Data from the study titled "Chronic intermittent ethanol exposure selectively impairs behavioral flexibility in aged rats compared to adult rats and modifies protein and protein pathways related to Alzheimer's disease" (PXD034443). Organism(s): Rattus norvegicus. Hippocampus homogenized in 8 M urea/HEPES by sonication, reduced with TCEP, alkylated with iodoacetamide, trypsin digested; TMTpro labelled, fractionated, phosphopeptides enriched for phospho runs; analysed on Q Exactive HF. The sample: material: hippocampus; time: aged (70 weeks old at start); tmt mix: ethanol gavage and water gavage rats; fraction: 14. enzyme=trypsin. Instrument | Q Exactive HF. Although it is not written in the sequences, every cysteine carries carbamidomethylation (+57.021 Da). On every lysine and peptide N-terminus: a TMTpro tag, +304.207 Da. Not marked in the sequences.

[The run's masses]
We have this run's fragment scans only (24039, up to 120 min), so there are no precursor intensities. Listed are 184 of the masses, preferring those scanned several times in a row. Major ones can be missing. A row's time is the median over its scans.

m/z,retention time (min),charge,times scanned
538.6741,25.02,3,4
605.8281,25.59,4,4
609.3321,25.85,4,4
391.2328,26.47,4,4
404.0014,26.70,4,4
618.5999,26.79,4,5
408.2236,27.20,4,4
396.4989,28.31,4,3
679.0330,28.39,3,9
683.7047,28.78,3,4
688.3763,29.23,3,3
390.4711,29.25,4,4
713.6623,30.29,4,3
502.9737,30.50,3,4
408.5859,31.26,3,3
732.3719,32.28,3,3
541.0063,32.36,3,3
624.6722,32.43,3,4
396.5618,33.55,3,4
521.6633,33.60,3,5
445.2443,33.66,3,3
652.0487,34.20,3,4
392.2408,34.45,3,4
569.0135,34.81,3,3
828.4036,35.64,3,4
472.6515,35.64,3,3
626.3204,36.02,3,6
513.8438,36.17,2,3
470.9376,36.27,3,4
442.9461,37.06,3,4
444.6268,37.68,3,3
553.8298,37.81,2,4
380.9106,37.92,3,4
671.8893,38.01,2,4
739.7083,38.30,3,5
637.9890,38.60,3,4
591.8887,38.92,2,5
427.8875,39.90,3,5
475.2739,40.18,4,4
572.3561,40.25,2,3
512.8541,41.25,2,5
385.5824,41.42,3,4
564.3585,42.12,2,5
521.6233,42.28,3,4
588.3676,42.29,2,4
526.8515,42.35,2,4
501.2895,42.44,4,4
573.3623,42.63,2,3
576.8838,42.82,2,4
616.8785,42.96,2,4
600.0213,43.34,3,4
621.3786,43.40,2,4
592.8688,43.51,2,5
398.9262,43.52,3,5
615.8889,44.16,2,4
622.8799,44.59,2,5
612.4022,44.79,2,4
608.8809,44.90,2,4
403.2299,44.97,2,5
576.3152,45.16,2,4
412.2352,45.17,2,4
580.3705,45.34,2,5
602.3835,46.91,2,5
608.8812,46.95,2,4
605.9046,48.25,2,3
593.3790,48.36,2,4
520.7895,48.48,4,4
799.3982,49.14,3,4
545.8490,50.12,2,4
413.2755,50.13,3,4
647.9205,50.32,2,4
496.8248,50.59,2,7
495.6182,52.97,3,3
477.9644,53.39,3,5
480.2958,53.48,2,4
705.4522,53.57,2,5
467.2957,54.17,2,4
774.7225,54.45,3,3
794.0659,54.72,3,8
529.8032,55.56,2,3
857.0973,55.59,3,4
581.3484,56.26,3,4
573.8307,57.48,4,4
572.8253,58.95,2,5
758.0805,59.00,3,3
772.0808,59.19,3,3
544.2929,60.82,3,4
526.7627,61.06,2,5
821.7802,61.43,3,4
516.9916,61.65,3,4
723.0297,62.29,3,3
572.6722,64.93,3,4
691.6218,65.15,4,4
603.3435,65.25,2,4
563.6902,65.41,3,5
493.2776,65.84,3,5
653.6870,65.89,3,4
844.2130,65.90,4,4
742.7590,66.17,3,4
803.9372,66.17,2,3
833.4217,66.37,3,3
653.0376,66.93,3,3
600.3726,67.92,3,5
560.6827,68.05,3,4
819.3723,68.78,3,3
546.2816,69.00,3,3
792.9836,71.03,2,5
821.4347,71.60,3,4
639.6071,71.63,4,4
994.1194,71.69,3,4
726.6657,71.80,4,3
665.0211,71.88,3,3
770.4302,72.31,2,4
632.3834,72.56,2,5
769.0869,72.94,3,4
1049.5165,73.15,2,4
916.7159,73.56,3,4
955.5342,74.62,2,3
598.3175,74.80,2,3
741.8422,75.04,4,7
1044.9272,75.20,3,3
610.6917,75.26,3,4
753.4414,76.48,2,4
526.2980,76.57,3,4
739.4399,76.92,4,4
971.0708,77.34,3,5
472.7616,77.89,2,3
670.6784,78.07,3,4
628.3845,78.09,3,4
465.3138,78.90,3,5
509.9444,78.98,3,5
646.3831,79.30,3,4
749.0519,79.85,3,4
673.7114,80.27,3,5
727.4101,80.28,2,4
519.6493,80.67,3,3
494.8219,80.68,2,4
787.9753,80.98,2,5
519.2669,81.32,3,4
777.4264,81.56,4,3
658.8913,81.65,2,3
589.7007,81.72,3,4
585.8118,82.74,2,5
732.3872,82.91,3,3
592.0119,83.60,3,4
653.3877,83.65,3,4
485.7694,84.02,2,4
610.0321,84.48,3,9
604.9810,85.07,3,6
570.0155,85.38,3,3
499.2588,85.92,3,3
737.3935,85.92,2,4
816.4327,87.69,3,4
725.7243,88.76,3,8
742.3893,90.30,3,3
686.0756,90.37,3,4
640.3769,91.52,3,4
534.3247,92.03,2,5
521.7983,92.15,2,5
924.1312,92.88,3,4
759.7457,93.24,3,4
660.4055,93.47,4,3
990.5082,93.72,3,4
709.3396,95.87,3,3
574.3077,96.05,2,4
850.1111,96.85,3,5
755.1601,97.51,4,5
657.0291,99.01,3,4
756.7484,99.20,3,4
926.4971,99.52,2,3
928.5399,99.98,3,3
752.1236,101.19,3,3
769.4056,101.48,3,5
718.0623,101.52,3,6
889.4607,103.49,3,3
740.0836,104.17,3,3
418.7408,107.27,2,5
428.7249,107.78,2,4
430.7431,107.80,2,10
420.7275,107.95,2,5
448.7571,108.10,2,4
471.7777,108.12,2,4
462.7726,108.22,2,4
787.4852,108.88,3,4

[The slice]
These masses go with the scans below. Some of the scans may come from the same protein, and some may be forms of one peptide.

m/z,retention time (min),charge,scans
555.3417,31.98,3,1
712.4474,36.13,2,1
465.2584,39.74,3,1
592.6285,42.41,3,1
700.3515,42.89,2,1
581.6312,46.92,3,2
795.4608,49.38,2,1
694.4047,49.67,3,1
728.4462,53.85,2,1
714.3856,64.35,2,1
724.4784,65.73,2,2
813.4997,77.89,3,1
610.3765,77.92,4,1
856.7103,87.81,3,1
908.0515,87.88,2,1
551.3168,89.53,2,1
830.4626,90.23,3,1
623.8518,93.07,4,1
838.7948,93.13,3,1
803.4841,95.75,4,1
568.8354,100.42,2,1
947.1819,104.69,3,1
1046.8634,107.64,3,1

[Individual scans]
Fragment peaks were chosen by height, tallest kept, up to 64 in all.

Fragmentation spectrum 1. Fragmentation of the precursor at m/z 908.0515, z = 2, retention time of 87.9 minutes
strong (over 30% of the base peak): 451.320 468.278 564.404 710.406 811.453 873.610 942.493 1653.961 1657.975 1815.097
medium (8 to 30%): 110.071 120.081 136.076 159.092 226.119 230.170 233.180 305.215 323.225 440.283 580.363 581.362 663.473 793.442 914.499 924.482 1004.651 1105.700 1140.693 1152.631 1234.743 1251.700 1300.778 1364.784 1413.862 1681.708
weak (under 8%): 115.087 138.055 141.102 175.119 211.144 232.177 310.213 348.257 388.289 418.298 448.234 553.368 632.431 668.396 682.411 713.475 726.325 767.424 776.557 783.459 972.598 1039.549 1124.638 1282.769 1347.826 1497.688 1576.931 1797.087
Leading candidate: YIETMPLVIK, secure, 99%
Protein: Zinc finger protein 638 (Zfp638, A0ABK0LYF2)
Peaks accounted for: 136.076 -> imm. Y, 211.144 -> internal PL, 305.215 -> tag ion, 310.213 -> internal PLV, 440.283 -> a1+, 451.320 -> y1+, 468.278 -> b1+, 553.368 -> a2+, 564.404 -> y2+, 581.362 -> b2+, 663.473 -> y3+, 682.411 -> a3+, 710.406 -> b3+, 776.557 -> y4+, 783.459 -> a4+, 793.442 -> b4-H2O+, 811.453 -> b4+, 873.610 -> y5+, 914.499 -> a5+, 924.482 -> b5-H2O+, 942.493 -> b5+, 1004.651 -> y6+, 1039.549 -> b6+, 1105.700 -> y7+, 1124.638 -> a7+, 1152.631 -> b7+, 1234.743 -> y8+, 1251.700 -> b8+, 1347.826 -> y9+, 1364.784 -> b9+, 1815.097 -> precursor+

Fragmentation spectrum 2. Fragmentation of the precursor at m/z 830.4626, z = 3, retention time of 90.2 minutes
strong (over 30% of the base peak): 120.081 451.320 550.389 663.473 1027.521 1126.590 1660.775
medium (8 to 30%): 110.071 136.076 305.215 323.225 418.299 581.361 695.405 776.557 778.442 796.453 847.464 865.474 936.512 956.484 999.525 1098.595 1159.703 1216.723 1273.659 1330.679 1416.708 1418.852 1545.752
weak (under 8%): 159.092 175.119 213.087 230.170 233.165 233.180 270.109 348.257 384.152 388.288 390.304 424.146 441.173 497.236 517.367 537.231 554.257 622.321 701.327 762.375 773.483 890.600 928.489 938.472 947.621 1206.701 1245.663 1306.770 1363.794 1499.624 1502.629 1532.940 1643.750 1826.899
Leading candidate: LYNTCAVFGPDGNLLVK, secure, 99%
Protein: Omega-amidase NIT2 (Nit2, Q497B0)
Peaks accounted for: 120.081 -> imm. F, 136.076 -> imm. Y, 213.087 -> internal PD, 270.109 -> internal GPD, 305.215 -> tag ion, 384.152 -> internal PDGN, 390.304 -> a1+, 418.299 -> b1+, 451.320 -> y1+, 497.236 -> internal PDGNL, 550.389 -> y2+, 581.361 -> b2+, 663.473 -> y3+, 695.405 -> b3+, 776.557 -> y4+, 778.442 -> b4-H2O+, 796.453 -> b4+, 847.464 -> y13++, 890.600 -> y5+, 928.489 -> a5+, 938.472 -> b5-H2O+, 947.621 -> y6+, 956.484 -> b5+, 999.525 -> a6+, 1027.521 -> b6+, 1098.595 -> a7+, 1126.590 -> b7+, 1159.703 -> y8+, 1216.723 -> y9+, 1245.663 -> a8+, 1273.659 -> b8+, 1330.679 -> b9+, 1363.794 -> y10+, 1826.899 -> b14+

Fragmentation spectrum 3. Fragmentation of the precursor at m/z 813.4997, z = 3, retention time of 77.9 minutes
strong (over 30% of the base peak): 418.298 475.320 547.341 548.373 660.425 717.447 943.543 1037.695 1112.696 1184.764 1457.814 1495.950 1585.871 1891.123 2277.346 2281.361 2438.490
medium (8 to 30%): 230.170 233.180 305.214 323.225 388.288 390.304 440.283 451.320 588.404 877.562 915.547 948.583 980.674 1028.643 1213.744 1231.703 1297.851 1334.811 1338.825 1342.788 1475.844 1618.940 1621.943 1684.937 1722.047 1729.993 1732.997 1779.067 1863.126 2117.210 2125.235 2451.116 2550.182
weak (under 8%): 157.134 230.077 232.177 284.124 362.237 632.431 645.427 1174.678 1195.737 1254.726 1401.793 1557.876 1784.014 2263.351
Leading candidate: IEIGPEPTLFGKPK, secure, 99%
Protein: Inositol polyphosphate-5-phosphatase F (Inpp5f, A0A8I5ZLP4)
Peaks accounted for: 284.124 -> internal GPE, 305.214 -> tag ion, 390.304 -> a1+, 418.298 -> b1+, 451.320 -> y1+, 547.341 -> b2+, 548.373 -> y2+, 632.431 -> a3+, 660.425 -> b3+, 717.447 -> b4+, 915.547 -> a6+, 943.543 -> b6+, 948.583 -> internal PTLFGK, 980.674 -> y3+, 1037.695 -> y4+, 1184.764 -> y5+, 1254.726 -> b9+, 1297.851 -> y6+, 1401.793 -> b10+, 1495.950 -> y8+, 1722.047 -> y10+, 1779.067 -> y11+, 1863.126 -> a12+, 1891.123 -> b12+, 2438.490 -> precursor+

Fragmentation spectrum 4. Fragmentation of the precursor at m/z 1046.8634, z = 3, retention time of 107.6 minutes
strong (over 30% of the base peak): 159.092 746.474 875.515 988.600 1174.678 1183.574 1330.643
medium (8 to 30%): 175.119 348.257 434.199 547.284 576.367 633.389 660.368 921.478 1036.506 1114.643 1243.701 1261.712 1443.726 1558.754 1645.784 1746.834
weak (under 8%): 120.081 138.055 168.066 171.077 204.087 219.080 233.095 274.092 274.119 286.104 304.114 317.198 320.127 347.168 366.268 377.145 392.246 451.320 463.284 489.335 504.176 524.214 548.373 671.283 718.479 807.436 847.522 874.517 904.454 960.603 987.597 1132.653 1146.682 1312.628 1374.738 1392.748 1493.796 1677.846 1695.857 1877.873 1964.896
Leading candidate: SAIGLELWSMTSDIFFDNFIISGDR, secure, 99%
Protein: Calnexin (Canx, P35565)
Peaks accounted for: 120.081 -> imm. F, 159.092 -> imm. W, 175.119 -> y1+, 219.080 -> internal SM, 233.095 -> internal MT, 274.119 -> internal WS, 286.104 -> internal TSD-H2O, 304.114 -> internal TSD, 320.127 -> internal SMT, 347.168 -> y3+, 377.145 -> internal FDN, 392.246 -> b1+, 434.199 -> y4+, 463.284 -> b2+, 524.214 -> internal FFDN, 547.284 -> y5+, 548.373 -> a3+, 576.367 -> b3+, 633.389 -> b4+, 660.368 -> y6+, 718.479 -> a5+, 746.474 -> b5+, 807.436 -> y7+, 847.522 -> a6+, 875.515 -> b6+, 904.454 -> y8-NH3+, 921.478 -> y8+, 960.603 -> a7+, 988.600 -> b7+, 1036.506 -> y9+, 1146.682 -> a8+, 1174.678 -> b8+, 1183.574 -> y10+, 1243.701 -> b9-H2O+, 1261.712 -> b9+, 1312.628 -> y11-H2O+, 1330.643 -> y11+, 1374.738 -> b10-H2O+, 1392.748 -> b10+, 1443.726 -> y12+, 1493.796 -> b11+, 1558.754 -> y13+, 1645.784 -> y14+, 1677.846 -> b13-H2O+, 1695.857 -> b13+, 1746.834 -> y15+, 1877.873 -> y16+, 1964.896 -> y17+

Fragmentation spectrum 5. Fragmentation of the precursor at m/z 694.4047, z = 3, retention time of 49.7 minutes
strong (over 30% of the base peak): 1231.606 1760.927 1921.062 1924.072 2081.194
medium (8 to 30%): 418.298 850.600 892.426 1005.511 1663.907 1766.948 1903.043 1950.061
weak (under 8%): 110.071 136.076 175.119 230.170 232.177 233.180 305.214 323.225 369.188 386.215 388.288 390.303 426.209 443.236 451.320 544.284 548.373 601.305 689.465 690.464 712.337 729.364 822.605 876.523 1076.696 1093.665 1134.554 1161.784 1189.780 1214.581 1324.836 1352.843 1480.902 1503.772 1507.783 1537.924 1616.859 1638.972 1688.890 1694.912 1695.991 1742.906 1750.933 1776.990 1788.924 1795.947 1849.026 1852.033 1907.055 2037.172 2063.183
Leading candidate: IKPELYQGTGPGGR, secure, 99%
Protein: Synaptotagmin-3 (Syt3, P40748)
Peaks accounted for: 136.076 -> imm. Y, 175.119 -> y1+, 305.214 -> tag ion, 369.188 -> y4-NH3+, 386.215 -> y4+, 390.303 -> a1+, 418.298 -> b1+, 426.209 -> y5-NH3+, 443.236 -> y5+, 544.284 -> y6+, 601.305 -> y7+, 712.337 -> y8-NH3+, 729.364 -> y8+, 822.605 -> a2+, 850.600 -> b2+, 892.426 -> y9+, 1005.511 -> y10+, 1076.696 -> b4+, 1134.554 -> y11+, 1161.784 -> a5+, 1189.780 -> b5+, 1214.581 -> y12-NH3+, 1231.606 -> y12+, 1352.843 -> b6+, 1480.902 -> b7+, 1537.924 -> b8+, 1638.972 -> b9+, 1663.907 -> y13+, 1695.991 -> b10+, 2081.194 -> precursor+

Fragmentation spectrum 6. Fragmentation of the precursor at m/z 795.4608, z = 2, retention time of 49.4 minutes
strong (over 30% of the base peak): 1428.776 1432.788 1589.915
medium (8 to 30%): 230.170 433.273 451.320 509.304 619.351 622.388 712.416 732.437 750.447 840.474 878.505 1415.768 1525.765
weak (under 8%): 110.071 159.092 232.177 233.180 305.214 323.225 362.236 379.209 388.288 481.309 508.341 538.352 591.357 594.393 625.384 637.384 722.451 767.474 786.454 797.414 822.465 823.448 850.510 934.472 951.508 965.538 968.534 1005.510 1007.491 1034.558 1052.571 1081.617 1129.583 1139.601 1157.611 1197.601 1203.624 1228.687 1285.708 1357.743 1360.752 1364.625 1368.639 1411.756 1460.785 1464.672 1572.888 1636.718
Leading candidate: GFLQQSSSK, secure, 99%
Protein: Sodium-coupled neutral amino acid transporter 3 (Slc38a3, Q9JHZ9)
Peaks accounted for: 305.214 -> tag ion, 362.236 -> b1+, 451.320 -> y1+, 481.309 -> a2+, 509.304 -> b2+, 538.352 -> y2+, 594.393 -> a3+, 622.388 -> b3+, 625.384 -> y3+, 712.416 -> y4+, 722.451 -> a4+, 732.437 -> b4-H2O+, 750.447 -> b4+, 786.454 -> precursor-H2O++, 822.465 -> y5-H2O+, 823.448 -> y5-NH3+, 840.474 -> y5+, 850.510 -> a5+, 878.505 -> b5+, 951.508 -> y6-NH3+, 965.538 -> b6+, 968.534 -> y6+, 1034.558 -> b7-H2O+, 1052.571 -> b7+, 1081.617 -> y7+, 1139.601 -> b8+, 1228.687 -> y8+, 1589.915 -> precursor+

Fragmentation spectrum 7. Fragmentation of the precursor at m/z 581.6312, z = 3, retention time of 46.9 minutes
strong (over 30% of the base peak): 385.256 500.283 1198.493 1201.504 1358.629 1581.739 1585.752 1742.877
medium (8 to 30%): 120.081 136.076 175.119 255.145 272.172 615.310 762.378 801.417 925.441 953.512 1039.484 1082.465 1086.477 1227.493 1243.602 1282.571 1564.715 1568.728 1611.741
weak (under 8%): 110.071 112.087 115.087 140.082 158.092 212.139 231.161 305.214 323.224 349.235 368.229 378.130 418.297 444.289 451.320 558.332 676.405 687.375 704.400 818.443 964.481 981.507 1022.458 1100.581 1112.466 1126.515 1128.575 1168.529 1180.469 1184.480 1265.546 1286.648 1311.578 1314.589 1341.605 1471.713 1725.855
Leading candidate: RNENYFDDIPR, secure, 99%
Protein: Ankyrin repeat and sterile alpha motif domain-containing protein 1B (Anks1b, P0C6S7)
Peaks accounted for: 112.087 -> imm. R-NH3, 120.081 -> imm. F, 136.076 -> imm. Y, 158.092 -> y1-NH3+, 175.119 -> y1+, 231.161 -> b1++, 255.145 -> y2-NH3+, 272.172 -> y2+, 305.214 -> tag ion, 368.229 -> y3-NH3+, 378.130 -> internal FDD, 385.256 -> y3+, 500.283 -> y4+, 558.332 -> b2-NH3+, 615.310 -> y5+, 676.405 -> a3+, 687.375 -> b3-NH3+, 704.400 -> b3+, 762.378 -> y6+, 801.417 -> b4-NH3+, 818.443 -> b4+, 925.441 -> y7+, 953.512 -> a5+, 964.481 -> b5-NH3+, 981.507 -> b5+, 1022.458 -> y8-NH3+, 1039.484 -> y8+, 1100.581 -> a6+, 1128.575 -> b6+, 1168.529 -> y9+, 1243.602 -> b7+, 1265.546 -> y10-NH3+, 1282.571 -> y10+, 1341.605 -> b8-NH3+, 1358.629 -> b8+, 1471.713 -> b9+, 1742.877 -> precursor+

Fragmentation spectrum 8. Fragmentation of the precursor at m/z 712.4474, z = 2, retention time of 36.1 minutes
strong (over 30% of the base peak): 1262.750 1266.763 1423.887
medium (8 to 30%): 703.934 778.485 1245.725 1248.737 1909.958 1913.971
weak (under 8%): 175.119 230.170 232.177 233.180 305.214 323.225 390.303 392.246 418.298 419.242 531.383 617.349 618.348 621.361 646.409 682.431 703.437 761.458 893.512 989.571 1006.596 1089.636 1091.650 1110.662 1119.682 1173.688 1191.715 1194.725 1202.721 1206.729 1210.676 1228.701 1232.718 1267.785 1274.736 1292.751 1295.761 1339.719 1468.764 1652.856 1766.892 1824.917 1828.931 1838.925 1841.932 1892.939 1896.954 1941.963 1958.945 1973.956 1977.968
Leading candidate: ILDGNKR, secure, 99%
Protein: Transportin 2 (Tnpo2, D3ZER6)
Peaks accounted for: 175.119 -> y1+, 305.214 -> tag ion, 390.303 -> a1+, 418.298 -> b1+, 531.383 -> b2+, 646.409 -> b3+, 703.437 -> b4+, 703.934 -> precursor-NH3++, 761.458 -> y4-NH3+, 778.485 -> y4+, 893.512 -> y5+, 989.571 -> y6-NH3+, 1006.596 -> y6+, 1423.887 -> precursor+
Apparently also in the isolation window: SQM[+15.9949]EEEKTEMIR [z=3] - 419.242 -> y3+, 1210.676 -> y7+, 1339.719 -> y8+, 1468.764 -> y9+

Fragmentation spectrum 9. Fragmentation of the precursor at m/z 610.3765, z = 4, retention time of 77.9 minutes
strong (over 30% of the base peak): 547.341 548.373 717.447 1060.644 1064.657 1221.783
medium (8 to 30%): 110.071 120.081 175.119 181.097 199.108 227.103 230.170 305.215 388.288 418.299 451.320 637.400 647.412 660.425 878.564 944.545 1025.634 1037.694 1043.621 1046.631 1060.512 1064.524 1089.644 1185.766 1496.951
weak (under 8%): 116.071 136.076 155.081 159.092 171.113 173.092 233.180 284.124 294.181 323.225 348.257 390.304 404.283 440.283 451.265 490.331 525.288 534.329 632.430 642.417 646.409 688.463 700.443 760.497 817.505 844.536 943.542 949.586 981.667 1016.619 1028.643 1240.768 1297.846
Same neutral mass as scan 3, at another charge and at about the same time. Recurring here: that scan's b2+, b3+, b4+, b6+, y1+, y2+, y4+ and y6+.
Leading candidate: IEIGPEPTLFGKPK, secure, 99%
Protein: Inositol polyphosphate-5-phosphatase F (Inpp5f, A0A8I5ZLP4)
Peaks accounted for: 120.081 -> imm. F, 284.124 -> internal GPE, 305.215 -> tag ion, 390.304 -> a1+, 418.299 -> b1+, 451.320 -> y1+, 547.341 -> b2+, 548.373 -> y2+, 632.430 -> a3+, 637.400 -> internal FGK, 642.417 -> b3-H2O+, 660.425 -> b3+, 717.447 -> b4+, 943.542 -> b6+, 1037.694 -> y4+, 1297.846 -> y6+

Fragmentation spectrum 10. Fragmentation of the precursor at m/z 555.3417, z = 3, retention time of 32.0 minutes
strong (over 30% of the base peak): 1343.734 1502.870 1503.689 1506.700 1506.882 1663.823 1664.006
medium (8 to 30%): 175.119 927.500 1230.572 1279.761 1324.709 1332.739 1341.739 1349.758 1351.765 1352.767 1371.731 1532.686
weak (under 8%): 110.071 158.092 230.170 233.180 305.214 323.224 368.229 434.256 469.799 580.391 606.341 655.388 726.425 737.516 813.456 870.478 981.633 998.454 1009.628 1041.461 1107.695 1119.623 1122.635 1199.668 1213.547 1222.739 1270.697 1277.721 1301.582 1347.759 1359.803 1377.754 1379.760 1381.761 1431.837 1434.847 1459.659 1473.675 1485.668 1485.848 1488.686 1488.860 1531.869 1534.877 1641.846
Leading candidate: KGGSAVGGGPLR, probable, 90%
Protein: Synaptotagmin-3 (Syt3, P40748)
Peaks accounted for: 158.092 -> y1-NH3+, 175.119 -> y1+, 305.214 -> tag ion, 368.229 -> y3-NH3+, 469.799 -> b4++, 655.388 -> y7+, 726.425 -> y8+, 737.516 -> b1+, 813.456 -> y9+, 870.478 -> y10+, 927.500 -> y11+, 981.633 -> a5+, 1009.628 -> b5+, 1222.739 -> b8+, 1279.761 -> b9+, 1664.006 -> precursor+

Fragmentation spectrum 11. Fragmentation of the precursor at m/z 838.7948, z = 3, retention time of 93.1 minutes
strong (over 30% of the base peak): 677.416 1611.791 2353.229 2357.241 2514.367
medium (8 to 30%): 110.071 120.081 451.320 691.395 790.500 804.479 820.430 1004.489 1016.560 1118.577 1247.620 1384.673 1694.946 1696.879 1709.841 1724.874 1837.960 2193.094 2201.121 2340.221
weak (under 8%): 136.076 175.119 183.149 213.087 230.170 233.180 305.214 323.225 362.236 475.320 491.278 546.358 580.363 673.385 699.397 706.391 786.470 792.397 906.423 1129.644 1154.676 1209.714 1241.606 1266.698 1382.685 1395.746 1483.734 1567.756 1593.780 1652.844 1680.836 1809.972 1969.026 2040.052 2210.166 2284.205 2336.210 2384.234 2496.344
Leading candidate: no reliable match

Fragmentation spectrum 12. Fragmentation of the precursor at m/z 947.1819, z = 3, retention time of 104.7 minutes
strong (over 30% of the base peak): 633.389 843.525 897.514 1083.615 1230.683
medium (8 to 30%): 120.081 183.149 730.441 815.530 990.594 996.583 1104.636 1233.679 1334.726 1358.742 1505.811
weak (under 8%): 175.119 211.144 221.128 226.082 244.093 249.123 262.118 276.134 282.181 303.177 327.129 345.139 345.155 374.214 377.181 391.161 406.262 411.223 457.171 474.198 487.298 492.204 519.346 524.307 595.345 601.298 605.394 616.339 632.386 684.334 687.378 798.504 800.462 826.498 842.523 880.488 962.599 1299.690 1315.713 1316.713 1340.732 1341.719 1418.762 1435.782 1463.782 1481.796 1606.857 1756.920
Leading candidate: TLNPIFNETFQFSVPLAELAQR, secure, 99%
Protein: Synaptotagmin-3 (Syt3, P40748)
Peaks accounted for: 120.081 -> imm. F, 175.119 -> y1+, 183.149 -> internal PI-CO, 211.144 -> internal PI, 221.128 -> internal TF-CO, 226.082 -> internal NE-H2O, 244.093 -> internal NE, 249.123 -> internal TF, 262.118 -> internal FN, 276.134 -> internal FQ, 282.181 -> internal PLA, 303.177 -> y2+, 327.129 -> internal NET-H2O, 345.139 -> internal NET, 374.214 -> y3+, 377.181 -> internal TFQ, 391.161 -> internal FNE, 406.262 -> b1+, 411.223 -> internal PLAE, 487.298 -> y4+, 519.346 -> b2+, 524.307 -> internal PLAEL, 595.345 -> internal PLAELA, 601.298 -> internal PIFNE, 605.394 -> a3+, 616.339 -> y5+, 633.389 -> b3+, 687.378 -> y6+, 730.441 -> b4+, 800.462 -> y7+, 815.530 -> a5+, 826.498 -> b5-NH3+, 843.525 -> b5+, 880.488 -> y8-NH3+, 897.514 -> y8+, 962.599 -> a6+, 990.594 -> b6+, 996.583 -> y9+, 1083.615 -> y10+, 1104.636 -> b7+, 1230.683 -> y11+, 1233.679 -> b8+, 1316.713 -> b9-H2O+, 1334.726 -> b9+, 1340.732 -> y12-H2O+, 1341.719 -> y12-NH3+, 1358.742 -> y12+, 1463.782 -> b10-H2O+, 1481.796 -> b10+, 1505.811 -> y13+, 1606.857 -> y14+, 1756.920 -> b12+

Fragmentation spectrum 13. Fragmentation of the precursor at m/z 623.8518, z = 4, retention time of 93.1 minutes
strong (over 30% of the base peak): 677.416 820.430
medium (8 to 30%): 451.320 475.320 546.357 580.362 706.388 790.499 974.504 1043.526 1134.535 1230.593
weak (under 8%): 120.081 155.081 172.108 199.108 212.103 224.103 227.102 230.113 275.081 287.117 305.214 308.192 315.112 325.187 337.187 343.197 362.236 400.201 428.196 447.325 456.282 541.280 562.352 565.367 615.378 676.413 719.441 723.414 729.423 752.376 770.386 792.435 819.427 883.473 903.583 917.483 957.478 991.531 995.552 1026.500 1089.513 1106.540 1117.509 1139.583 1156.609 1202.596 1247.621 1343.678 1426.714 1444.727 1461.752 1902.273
Leading candidate: GLACNPGCIITQILPEK, secure, 99%
Protein: Alpha-galactosidase (Gla, A0ABK0LNX9)
Peaks accounted for: 155.081 -> internal PG, 199.108 -> internal PE-CO, 212.103 -> internal NP, 227.102 -> internal PE, 230.113 -> internal TQ, 275.081 -> internal CN, 305.214 -> tag ion, 315.112 -> internal PGC, 325.187 -> internal ITQ-H2O, 343.197 -> internal ITQ, 362.236 -> b1+, 428.196 -> internal PGCI, 447.325 -> a2+, 451.320 -> y1+, 456.282 -> internal IITQ, 475.320 -> b2+, 541.280 -> internal PGCII, 546.357 -> b3+, 562.352 -> y2-H2O+, 580.362 -> y2+, 677.416 -> y3+, 706.388 -> b4+, 790.499 -> y4+, 792.435 -> a5+, 820.430 -> b5+, 903.583 -> y5+, 917.483 -> b6+, 957.478 -> b7-NH3+, 974.504 -> b7+, 1106.540 -> a8+, 1117.509 -> b8-NH3+, 1134.535 -> b8+, 1230.593 -> b9-NH3+, 1247.621 -> b9+, 1343.678 -> b10-NH3+, 1444.727 -> b11-NH3+, 1461.752 -> b11+

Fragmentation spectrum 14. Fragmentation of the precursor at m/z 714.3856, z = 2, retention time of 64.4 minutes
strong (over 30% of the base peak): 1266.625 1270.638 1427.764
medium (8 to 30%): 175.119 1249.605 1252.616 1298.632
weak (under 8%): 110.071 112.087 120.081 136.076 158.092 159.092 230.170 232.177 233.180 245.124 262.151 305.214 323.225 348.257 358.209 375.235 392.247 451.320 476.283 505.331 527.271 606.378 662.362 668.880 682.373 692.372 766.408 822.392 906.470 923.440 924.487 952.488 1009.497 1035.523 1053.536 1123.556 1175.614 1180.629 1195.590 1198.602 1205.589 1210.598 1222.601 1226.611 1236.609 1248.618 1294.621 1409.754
Leading candidate: SITCWTLSR, probable, 90%
Protein: a variant or close relative of Transportin 2 (Tnpo2, D3ZER6)
Peaks accounted for: 112.087 -> imm. R-NH3, 158.092 -> y1-NH3+, 159.092 -> imm. W, 175.119 -> y1+, 245.124 -> y2-NH3+, 262.151 -> y2+, 305.214 -> tag ion, 358.209 -> y3-NH3+, 375.235 -> y3+, 392.247 -> b1+, 476.283 -> y4+, 505.331 -> b2+, 606.378 -> b3+, 662.362 -> y5+, 766.408 -> b4+, 822.392 -> y6+, 923.440 -> y7+, 924.487 -> a5+, 952.488 -> b5+, 1035.523 -> b6-H2O+, 1053.536 -> b6+, 1427.764 -> precursor+

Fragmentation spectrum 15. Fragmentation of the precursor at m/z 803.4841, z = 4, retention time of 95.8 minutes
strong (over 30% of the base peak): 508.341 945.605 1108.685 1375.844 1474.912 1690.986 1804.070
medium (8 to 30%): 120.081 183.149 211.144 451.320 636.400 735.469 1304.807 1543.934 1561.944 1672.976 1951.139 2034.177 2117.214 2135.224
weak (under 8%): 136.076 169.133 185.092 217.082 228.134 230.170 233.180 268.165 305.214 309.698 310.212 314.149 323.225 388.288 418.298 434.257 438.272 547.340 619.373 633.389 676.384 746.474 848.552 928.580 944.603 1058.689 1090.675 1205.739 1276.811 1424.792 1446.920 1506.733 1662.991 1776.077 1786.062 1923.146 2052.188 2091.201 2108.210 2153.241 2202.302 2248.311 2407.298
Leading candidate: EIEKPVAVSELFTTLPIVQGK, secure, 99%
Protein: Ribonuclease P/MRP subunit p30 (Rpp30, A0A8I6AG83)
Peaks accounted for: 120.081 -> imm. F, 183.149 -> internal LP-CO, 211.144 -> internal LP, 217.082 -> internal SE, 228.134 -> internal VQ, 268.165 -> internal PVA, 305.214 -> tag ion, 310.212 -> internal PIV, 434.257 -> b1+, 438.272 -> internal PIVQ, 451.320 -> y1+, 508.341 -> y2+, 547.340 -> b2+, 619.373 -> y3-NH3+, 636.400 -> y3+, 676.384 -> b3+, 735.469 -> y4+, 848.552 -> y5+, 928.580 -> y6-NH3+, 945.605 -> y6+, 1058.689 -> y7+, 1090.675 -> b4-H2O+, 1108.685 -> b4+, 1205.739 -> b5+, 1276.811 -> a6+, 1304.807 -> b6+, 1375.844 -> b7+, 1446.920 -> a8+, 1474.912 -> b8+, 1543.934 -> b9-H2O+, 1561.944 -> b9+, 1662.991 -> a10+, 1672.976 -> b10-H2O+, 1690.986 -> b10+, 1776.077 -> a11+, 1786.062 -> b11-H2O+, 1804.070 -> b11+, 1923.146 -> a12+, 1951.139 -> b12+, 2034.177 -> b13-H2O+, 2052.188 -> b13+, 2135.224 -> b14-H2O+, 2153.241 -> b14+, 2248.311 -> b15-H2O+

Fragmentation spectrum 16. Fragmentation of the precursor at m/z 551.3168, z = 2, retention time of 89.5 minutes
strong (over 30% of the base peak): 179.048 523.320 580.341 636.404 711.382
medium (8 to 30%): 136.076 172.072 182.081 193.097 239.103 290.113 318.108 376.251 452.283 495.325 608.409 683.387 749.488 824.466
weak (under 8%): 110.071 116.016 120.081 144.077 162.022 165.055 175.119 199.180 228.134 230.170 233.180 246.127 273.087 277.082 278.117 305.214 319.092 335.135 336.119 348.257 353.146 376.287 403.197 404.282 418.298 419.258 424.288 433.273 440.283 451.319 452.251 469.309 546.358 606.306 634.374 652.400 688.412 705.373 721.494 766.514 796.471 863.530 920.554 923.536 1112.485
Leading candidate: AFLINGY, probable, 90%; AFLLNGY, outside chance, 10%
Protein: Ankyrin repeat and sterile alpha motif domain-containing protein 1B (Anks1b, P0C6S7)
Peaks accounted for, taking the likeliest candidate: 120.081 -> imm. F, 136.076 -> imm. Y, 144.077 -> internal NG-CO, 172.072 -> internal NG, 182.081 -> y1+, 228.134 -> internal IN, 239.103 -> y2+, 305.214 -> tag ion, 335.135 -> y3-H2O+, 336.119 -> y3-NH3+, 348.257 -> a1+, 353.146 -> y3+, 376.251 -> b1+, 495.325 -> a2+, 523.320 -> b2+, 608.409 -> a3+, 636.404 -> b3+, 721.494 -> a4+, 749.488 -> b4+, 863.530 -> b5+, 920.554 -> b6+

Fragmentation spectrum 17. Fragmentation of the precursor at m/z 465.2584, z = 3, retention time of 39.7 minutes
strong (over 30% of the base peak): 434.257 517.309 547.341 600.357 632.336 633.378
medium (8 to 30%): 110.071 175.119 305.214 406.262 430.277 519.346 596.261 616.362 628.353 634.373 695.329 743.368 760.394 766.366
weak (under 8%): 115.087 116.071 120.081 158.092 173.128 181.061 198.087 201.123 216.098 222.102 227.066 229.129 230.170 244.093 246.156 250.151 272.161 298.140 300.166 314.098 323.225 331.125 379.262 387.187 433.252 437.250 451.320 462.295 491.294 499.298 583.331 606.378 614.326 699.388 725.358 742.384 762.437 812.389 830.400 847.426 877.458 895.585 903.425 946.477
Leading candidate: EISQDSLAAR, secure, 99%
Protein: Tight junction protein ZO-1 (Tjp1, A0A0G2K2P5)
Peaks accounted for: 158.092 -> y1-NH3+, 173.128 -> internal IS-CO, 175.119 -> y1+, 198.087 -> internal SQ-H2O, 201.123 -> internal IS, 216.098 -> internal SQ, 229.129 -> y2-NH3+, 244.093 -> internal QD, 246.156 -> y2+, 250.151 -> y5-H2O++, 272.161 -> internal SLA, 300.166 -> y3-NH3+, 305.214 -> tag ion, 331.125 -> internal SQD, 387.187 -> internal DSLA, 406.262 -> a1+, 430.277 -> y4+, 434.257 -> b1+, 499.298 -> y5-H2O+, 517.309 -> y5+, 519.346 -> a2+, 547.341 -> b2+, 606.378 -> a3+, 614.326 -> y6-H2O+, 616.362 -> b3-H2O+, 632.336 -> y6+, 634.373 -> b3+, 742.384 -> y7-H2O+, 743.368 -> y7-NH3+, 760.394 -> y7+, 762.437 -> b4+, 830.400 -> y8-NH3+, 847.426 -> y8+, 877.458 -> b5+, 946.477 -> b6-H2O+

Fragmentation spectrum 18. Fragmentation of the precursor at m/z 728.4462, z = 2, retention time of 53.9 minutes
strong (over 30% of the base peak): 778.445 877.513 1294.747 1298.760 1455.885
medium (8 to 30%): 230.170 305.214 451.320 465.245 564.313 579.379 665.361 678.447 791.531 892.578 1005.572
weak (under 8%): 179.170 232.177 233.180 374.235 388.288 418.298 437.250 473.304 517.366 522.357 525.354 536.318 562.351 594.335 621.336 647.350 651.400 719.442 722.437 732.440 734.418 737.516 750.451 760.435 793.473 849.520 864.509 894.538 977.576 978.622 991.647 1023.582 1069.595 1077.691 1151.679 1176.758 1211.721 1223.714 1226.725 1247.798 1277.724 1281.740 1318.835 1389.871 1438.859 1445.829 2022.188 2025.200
Leading candidate: CVTLVQK, secure, 99%
Protein: Transportin 2 (Tnpo2, D3ZER6)
Peaks accounted for: 305.214 -> tag ion, 437.250 -> a1+, 451.320 -> y1+, 465.245 -> b1+, 536.318 -> a2+, 562.351 -> y2-NH3+, 564.313 -> b2+, 579.379 -> y2+, 647.350 -> b3-H2O+, 665.361 -> b3+, 678.447 -> y3+, 719.442 -> precursor-H2O++, 750.451 -> a4+, 760.435 -> b4-H2O+, 778.445 -> b4+, 791.531 -> y4+, 849.520 -> a5+, 877.513 -> b5+, 892.578 -> y5+, 977.576 -> a6+, 991.647 -> y6+, 1005.572 -> b6+, 1455.885 -> precursor+

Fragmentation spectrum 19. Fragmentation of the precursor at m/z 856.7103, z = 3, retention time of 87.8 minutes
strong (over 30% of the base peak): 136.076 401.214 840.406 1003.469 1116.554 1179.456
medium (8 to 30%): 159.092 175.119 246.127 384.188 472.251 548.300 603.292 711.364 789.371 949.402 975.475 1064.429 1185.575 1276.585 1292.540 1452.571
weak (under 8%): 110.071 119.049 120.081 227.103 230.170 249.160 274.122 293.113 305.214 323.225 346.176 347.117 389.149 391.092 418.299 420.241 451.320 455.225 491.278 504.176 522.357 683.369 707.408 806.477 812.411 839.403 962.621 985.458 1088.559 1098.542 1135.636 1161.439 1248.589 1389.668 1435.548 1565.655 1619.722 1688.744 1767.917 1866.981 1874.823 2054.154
Leading candidate: DAGYEYLCIDDCWMAPER, secure, 99%
Protein: Alpha-galactosidase (Gla, A0ABK0LNX9)
Peaks accounted for: 136.076 -> imm. Y, 159.092 -> imm. W, 175.119 -> y1+, 227.103 -> internal PE, 246.127 -> internal LC-CO, 274.122 -> internal LC, 293.113 -> internal YE, 305.214 -> tag ion, 347.117 -> internal CW, 384.188 -> y3-NH3+, 389.149 -> internal CID, 391.092 -> internal DDC, 401.214 -> y3+, 420.241 -> b1+, 455.225 -> y4-NH3+, 472.251 -> y4+, 491.278 -> b2+, 504.176 -> internal CIDD, 548.300 -> b3+, 603.292 -> y5+, 683.369 -> a4+, 711.364 -> b4+, 789.371 -> y6+, 812.411 -> a5+, 840.406 -> b5+, 949.402 -> y7+, 975.475 -> a6+, 985.458 -> b6-H2O+, 1003.469 -> b6+, 1064.429 -> y8+, 1088.559 -> a7+, 1098.542 -> b7-H2O+, 1116.554 -> b7+, 1161.439 -> y9-H2O+, 1179.456 -> y9+, 1248.589 -> a8+, 1276.585 -> b8+, 1292.540 -> y10+, 1389.668 -> b9+, 1435.548 -> y11-NH3+, 1452.571 -> y11+, 1565.655 -> y12+, 1619.722 -> b11+

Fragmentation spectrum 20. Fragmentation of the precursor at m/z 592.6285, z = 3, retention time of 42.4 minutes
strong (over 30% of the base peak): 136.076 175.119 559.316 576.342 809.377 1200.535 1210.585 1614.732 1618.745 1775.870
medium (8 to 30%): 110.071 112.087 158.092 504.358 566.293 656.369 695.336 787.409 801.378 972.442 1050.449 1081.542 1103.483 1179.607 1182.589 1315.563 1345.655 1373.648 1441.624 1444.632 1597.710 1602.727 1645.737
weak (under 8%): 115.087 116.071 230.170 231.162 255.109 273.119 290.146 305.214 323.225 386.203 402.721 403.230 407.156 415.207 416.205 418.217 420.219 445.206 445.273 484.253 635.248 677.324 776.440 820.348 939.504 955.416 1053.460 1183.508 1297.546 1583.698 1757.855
Leading candidate: RDPMYNEYLDR, secure, 99%
Protein: Sad1 and UNC84 domain containing 1 (Get4, A0A8I6A965)
Peaks accounted for: 112.087 -> imm. R-NH3, 136.076 -> imm. Y, 158.092 -> y1-NH3+, 175.119 -> y1+, 231.162 -> b1++, 273.119 -> y2-NH3+, 290.146 -> y2+, 305.214 -> tag ion, 386.203 -> y3-NH3+, 402.721 -> b4++, 403.230 -> y3+, 407.156 -> internal YNE, 484.253 -> b5++, 559.316 -> b2-NH3+, 566.293 -> y4+, 576.342 -> b2+, 635.248 -> internal PMYNE, 656.369 -> b3-NH3+, 677.324 -> y5-H2O+, 695.336 -> y5+, 787.409 -> b4-NH3+, 801.378 -> b10++, 809.377 -> y6+, 955.416 -> y7-NH3+, 972.442 -> y7+, 1081.542 -> b6+, 1103.483 -> y8+, 1182.589 -> a7+, 1183.508 -> y9-NH3+, 1200.535 -> y9+, 1210.585 -> b7+, 1297.546 -> y10-H2O+, 1315.563 -> y10+, 1345.655 -> a8+, 1373.648 -> b8+, 1775.870 -> precursor+

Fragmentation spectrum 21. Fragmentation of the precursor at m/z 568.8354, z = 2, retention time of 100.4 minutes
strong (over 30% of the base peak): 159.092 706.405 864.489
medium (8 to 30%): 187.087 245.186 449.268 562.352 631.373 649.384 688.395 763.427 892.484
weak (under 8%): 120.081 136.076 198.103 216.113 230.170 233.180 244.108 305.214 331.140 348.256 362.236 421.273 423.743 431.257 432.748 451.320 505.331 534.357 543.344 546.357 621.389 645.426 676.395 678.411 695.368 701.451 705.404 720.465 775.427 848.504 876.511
Leading candidate: GSLSGWIL, secure, 98%
Protein: Calnexin (Canx, P35565)
Peaks accounted for: 159.092 -> imm. W, 216.113 -> internal GW-CO, 244.108 -> internal GW, 245.186 -> y2+, 305.214 -> tag ion, 331.140 -> internal SGW, 362.236 -> b1+, 421.273 -> a2+, 449.268 -> b2+, 534.357 -> a3+, 562.352 -> b3+, 621.389 -> a4+, 631.373 -> b4-H2O+, 649.384 -> b4+, 678.411 -> a5+, 706.405 -> b5+, 775.427 -> y7+, 864.489 -> a6+, 892.484 -> b6+

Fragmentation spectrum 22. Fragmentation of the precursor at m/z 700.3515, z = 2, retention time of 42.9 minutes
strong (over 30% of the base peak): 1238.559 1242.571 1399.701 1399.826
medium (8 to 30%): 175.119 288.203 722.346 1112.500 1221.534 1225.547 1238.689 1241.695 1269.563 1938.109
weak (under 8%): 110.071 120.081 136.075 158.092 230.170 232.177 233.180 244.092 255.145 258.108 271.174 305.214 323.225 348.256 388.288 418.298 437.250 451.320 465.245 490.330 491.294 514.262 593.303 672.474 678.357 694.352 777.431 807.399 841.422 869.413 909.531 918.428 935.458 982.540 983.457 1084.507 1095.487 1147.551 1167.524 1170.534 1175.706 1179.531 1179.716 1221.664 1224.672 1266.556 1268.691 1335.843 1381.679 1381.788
Leading candidate: CQEFNELR, secure, 99%
Protein: Synaptotagmin-3 (Syt3, P40748)
Peaks accounted for: 120.081 -> imm. F, 158.092 -> y1-NH3+, 175.119 -> y1+, 271.174 -> y2-NH3+, 288.203 -> y2+, 305.214 -> tag ion, 437.250 -> a1+, 465.245 -> b1+, 514.262 -> y4-NH3+, 593.303 -> b2+, 678.357 -> y5+, 694.352 -> a3+, 722.346 -> b3+, 807.399 -> y6+, 841.422 -> a4+, 869.413 -> b4+, 918.428 -> y7-NH3+, 935.458 -> y7+, 983.457 -> b5+, 1084.507 -> a6+, 1112.500 -> b6+, 1399.701 -> precursor+

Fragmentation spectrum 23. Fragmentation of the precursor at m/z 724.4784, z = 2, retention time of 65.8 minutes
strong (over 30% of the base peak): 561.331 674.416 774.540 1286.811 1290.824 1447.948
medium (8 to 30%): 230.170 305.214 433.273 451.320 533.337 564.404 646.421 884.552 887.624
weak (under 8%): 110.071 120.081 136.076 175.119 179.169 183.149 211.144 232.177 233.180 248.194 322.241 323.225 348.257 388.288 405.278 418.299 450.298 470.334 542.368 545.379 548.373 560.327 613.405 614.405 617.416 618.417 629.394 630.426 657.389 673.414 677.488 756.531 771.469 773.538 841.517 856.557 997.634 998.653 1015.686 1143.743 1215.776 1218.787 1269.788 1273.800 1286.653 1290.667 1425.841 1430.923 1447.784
Leading candidate: QQIPILK, secure, 99%
Protein: Omega-amidase NIT2 (Nit2, Q497B0)
Peaks accounted for: 183.149 -> internal IP-CO, 211.144 -> internal IP, 305.214 -> tag ion, 405.278 -> a1+, 433.273 -> b1+, 451.320 -> y1+, 533.337 -> a2+, 561.331 -> b2+, 564.404 -> y2+, 646.421 -> a3+, 657.389 -> b3-NH3+, 674.416 -> b3+, 677.488 -> y3+, 756.531 -> y4-H2O+, 771.469 -> b4+, 774.540 -> y4+, 856.557 -> a5+, 884.552 -> b5+, 887.624 -> y5+, 997.634 -> b6+, 998.653 -> y6-NH3+, 1015.686 -> y6+, 1447.948 -> precursor+

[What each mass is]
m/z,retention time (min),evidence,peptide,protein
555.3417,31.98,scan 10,KGGSAVGGGPLR,Syt3
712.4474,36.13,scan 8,ILDGNKR,Tnpo2
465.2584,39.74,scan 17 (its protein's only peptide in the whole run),EISQDSLAAR,Tjp1 (rests on one peptide)
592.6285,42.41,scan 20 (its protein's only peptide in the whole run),RDPMYNEYLDR,Get4 (rests on one peptide)
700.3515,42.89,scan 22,CQEFNELR,Syt3
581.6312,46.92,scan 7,RNENYFDDIPR,Anks1b
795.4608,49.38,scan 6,GFLQQSSSK,Slc38a3
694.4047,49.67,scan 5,IKPELYQGTGPGGR,Syt3
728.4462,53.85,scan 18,CVTLVQK,Tnpo2
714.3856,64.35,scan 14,SITCWTLSR,a variant or close relative of Tnpo2
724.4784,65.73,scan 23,QQIPILK,Nit2
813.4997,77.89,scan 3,IEIGPEPTLFGKPK,Inpp5f
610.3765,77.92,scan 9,IEIGPEPTLFGKPK,Inpp5f
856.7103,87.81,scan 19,DAGYEYLCIDDCWMAPER,Gla
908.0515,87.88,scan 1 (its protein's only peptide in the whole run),YIETMPLVIK,Zfp638 (rests on one peptide)
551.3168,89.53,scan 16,AFLINGY,Anks1b
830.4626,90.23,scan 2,LYNTCAVFGPDGNLLVK,Nit2
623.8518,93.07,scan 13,GLACNPGCIITQILPEK,Gla
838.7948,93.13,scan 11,no label,-
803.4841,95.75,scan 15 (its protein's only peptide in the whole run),EIEKPVAVSELFTTLPIVQGK,Rpp30 (rests on one peptide)
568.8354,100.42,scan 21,GSLSGWIL,Canx
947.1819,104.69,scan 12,TLNPIFNETFQFSVPLAELAQR,Syt3
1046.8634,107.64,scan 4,SAIGLELWSMTSDIFFDNFIISGDR,Canx

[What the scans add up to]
- Scans 2 and 23: 2 peptides of Omega-amidase NIT2 (Nit2, Q497B0). These scans cover residues 93-109 and 256-262 of its 276 residues.
- Scans 4 and 21: 2 peptides of Calnexin (Canx, P35565). These scans cover residues 79-86 and 421-445 of its 591 residues.
- Scans 5, 10, 12 and 22: 4 peptides of Synaptotagmin-3 (Syt3, P40748). These scans cover residues 33-40, 87-98, 272-285 and 357-378 of its 588 residues.
- Scans 7 and 16: 2 peptides of Ankyrin repeat and sterile alpha motif domain-containing protein 1B (Anks1b, P0C6S7). These scans cover residues 904-910 and 1003-1013 of its 1260 residues.
- Scans 8, 14 and 18: 3 peptides of Transportin 2 (Tnpo2, D3ZER6) or of its close relatives.
- Scans 13 and 19: 2 peptides of Alpha-galactosidase (Gla, A0ABK0LNX9). These scans cover residues 85-102 and 377-393 of its 423 residues.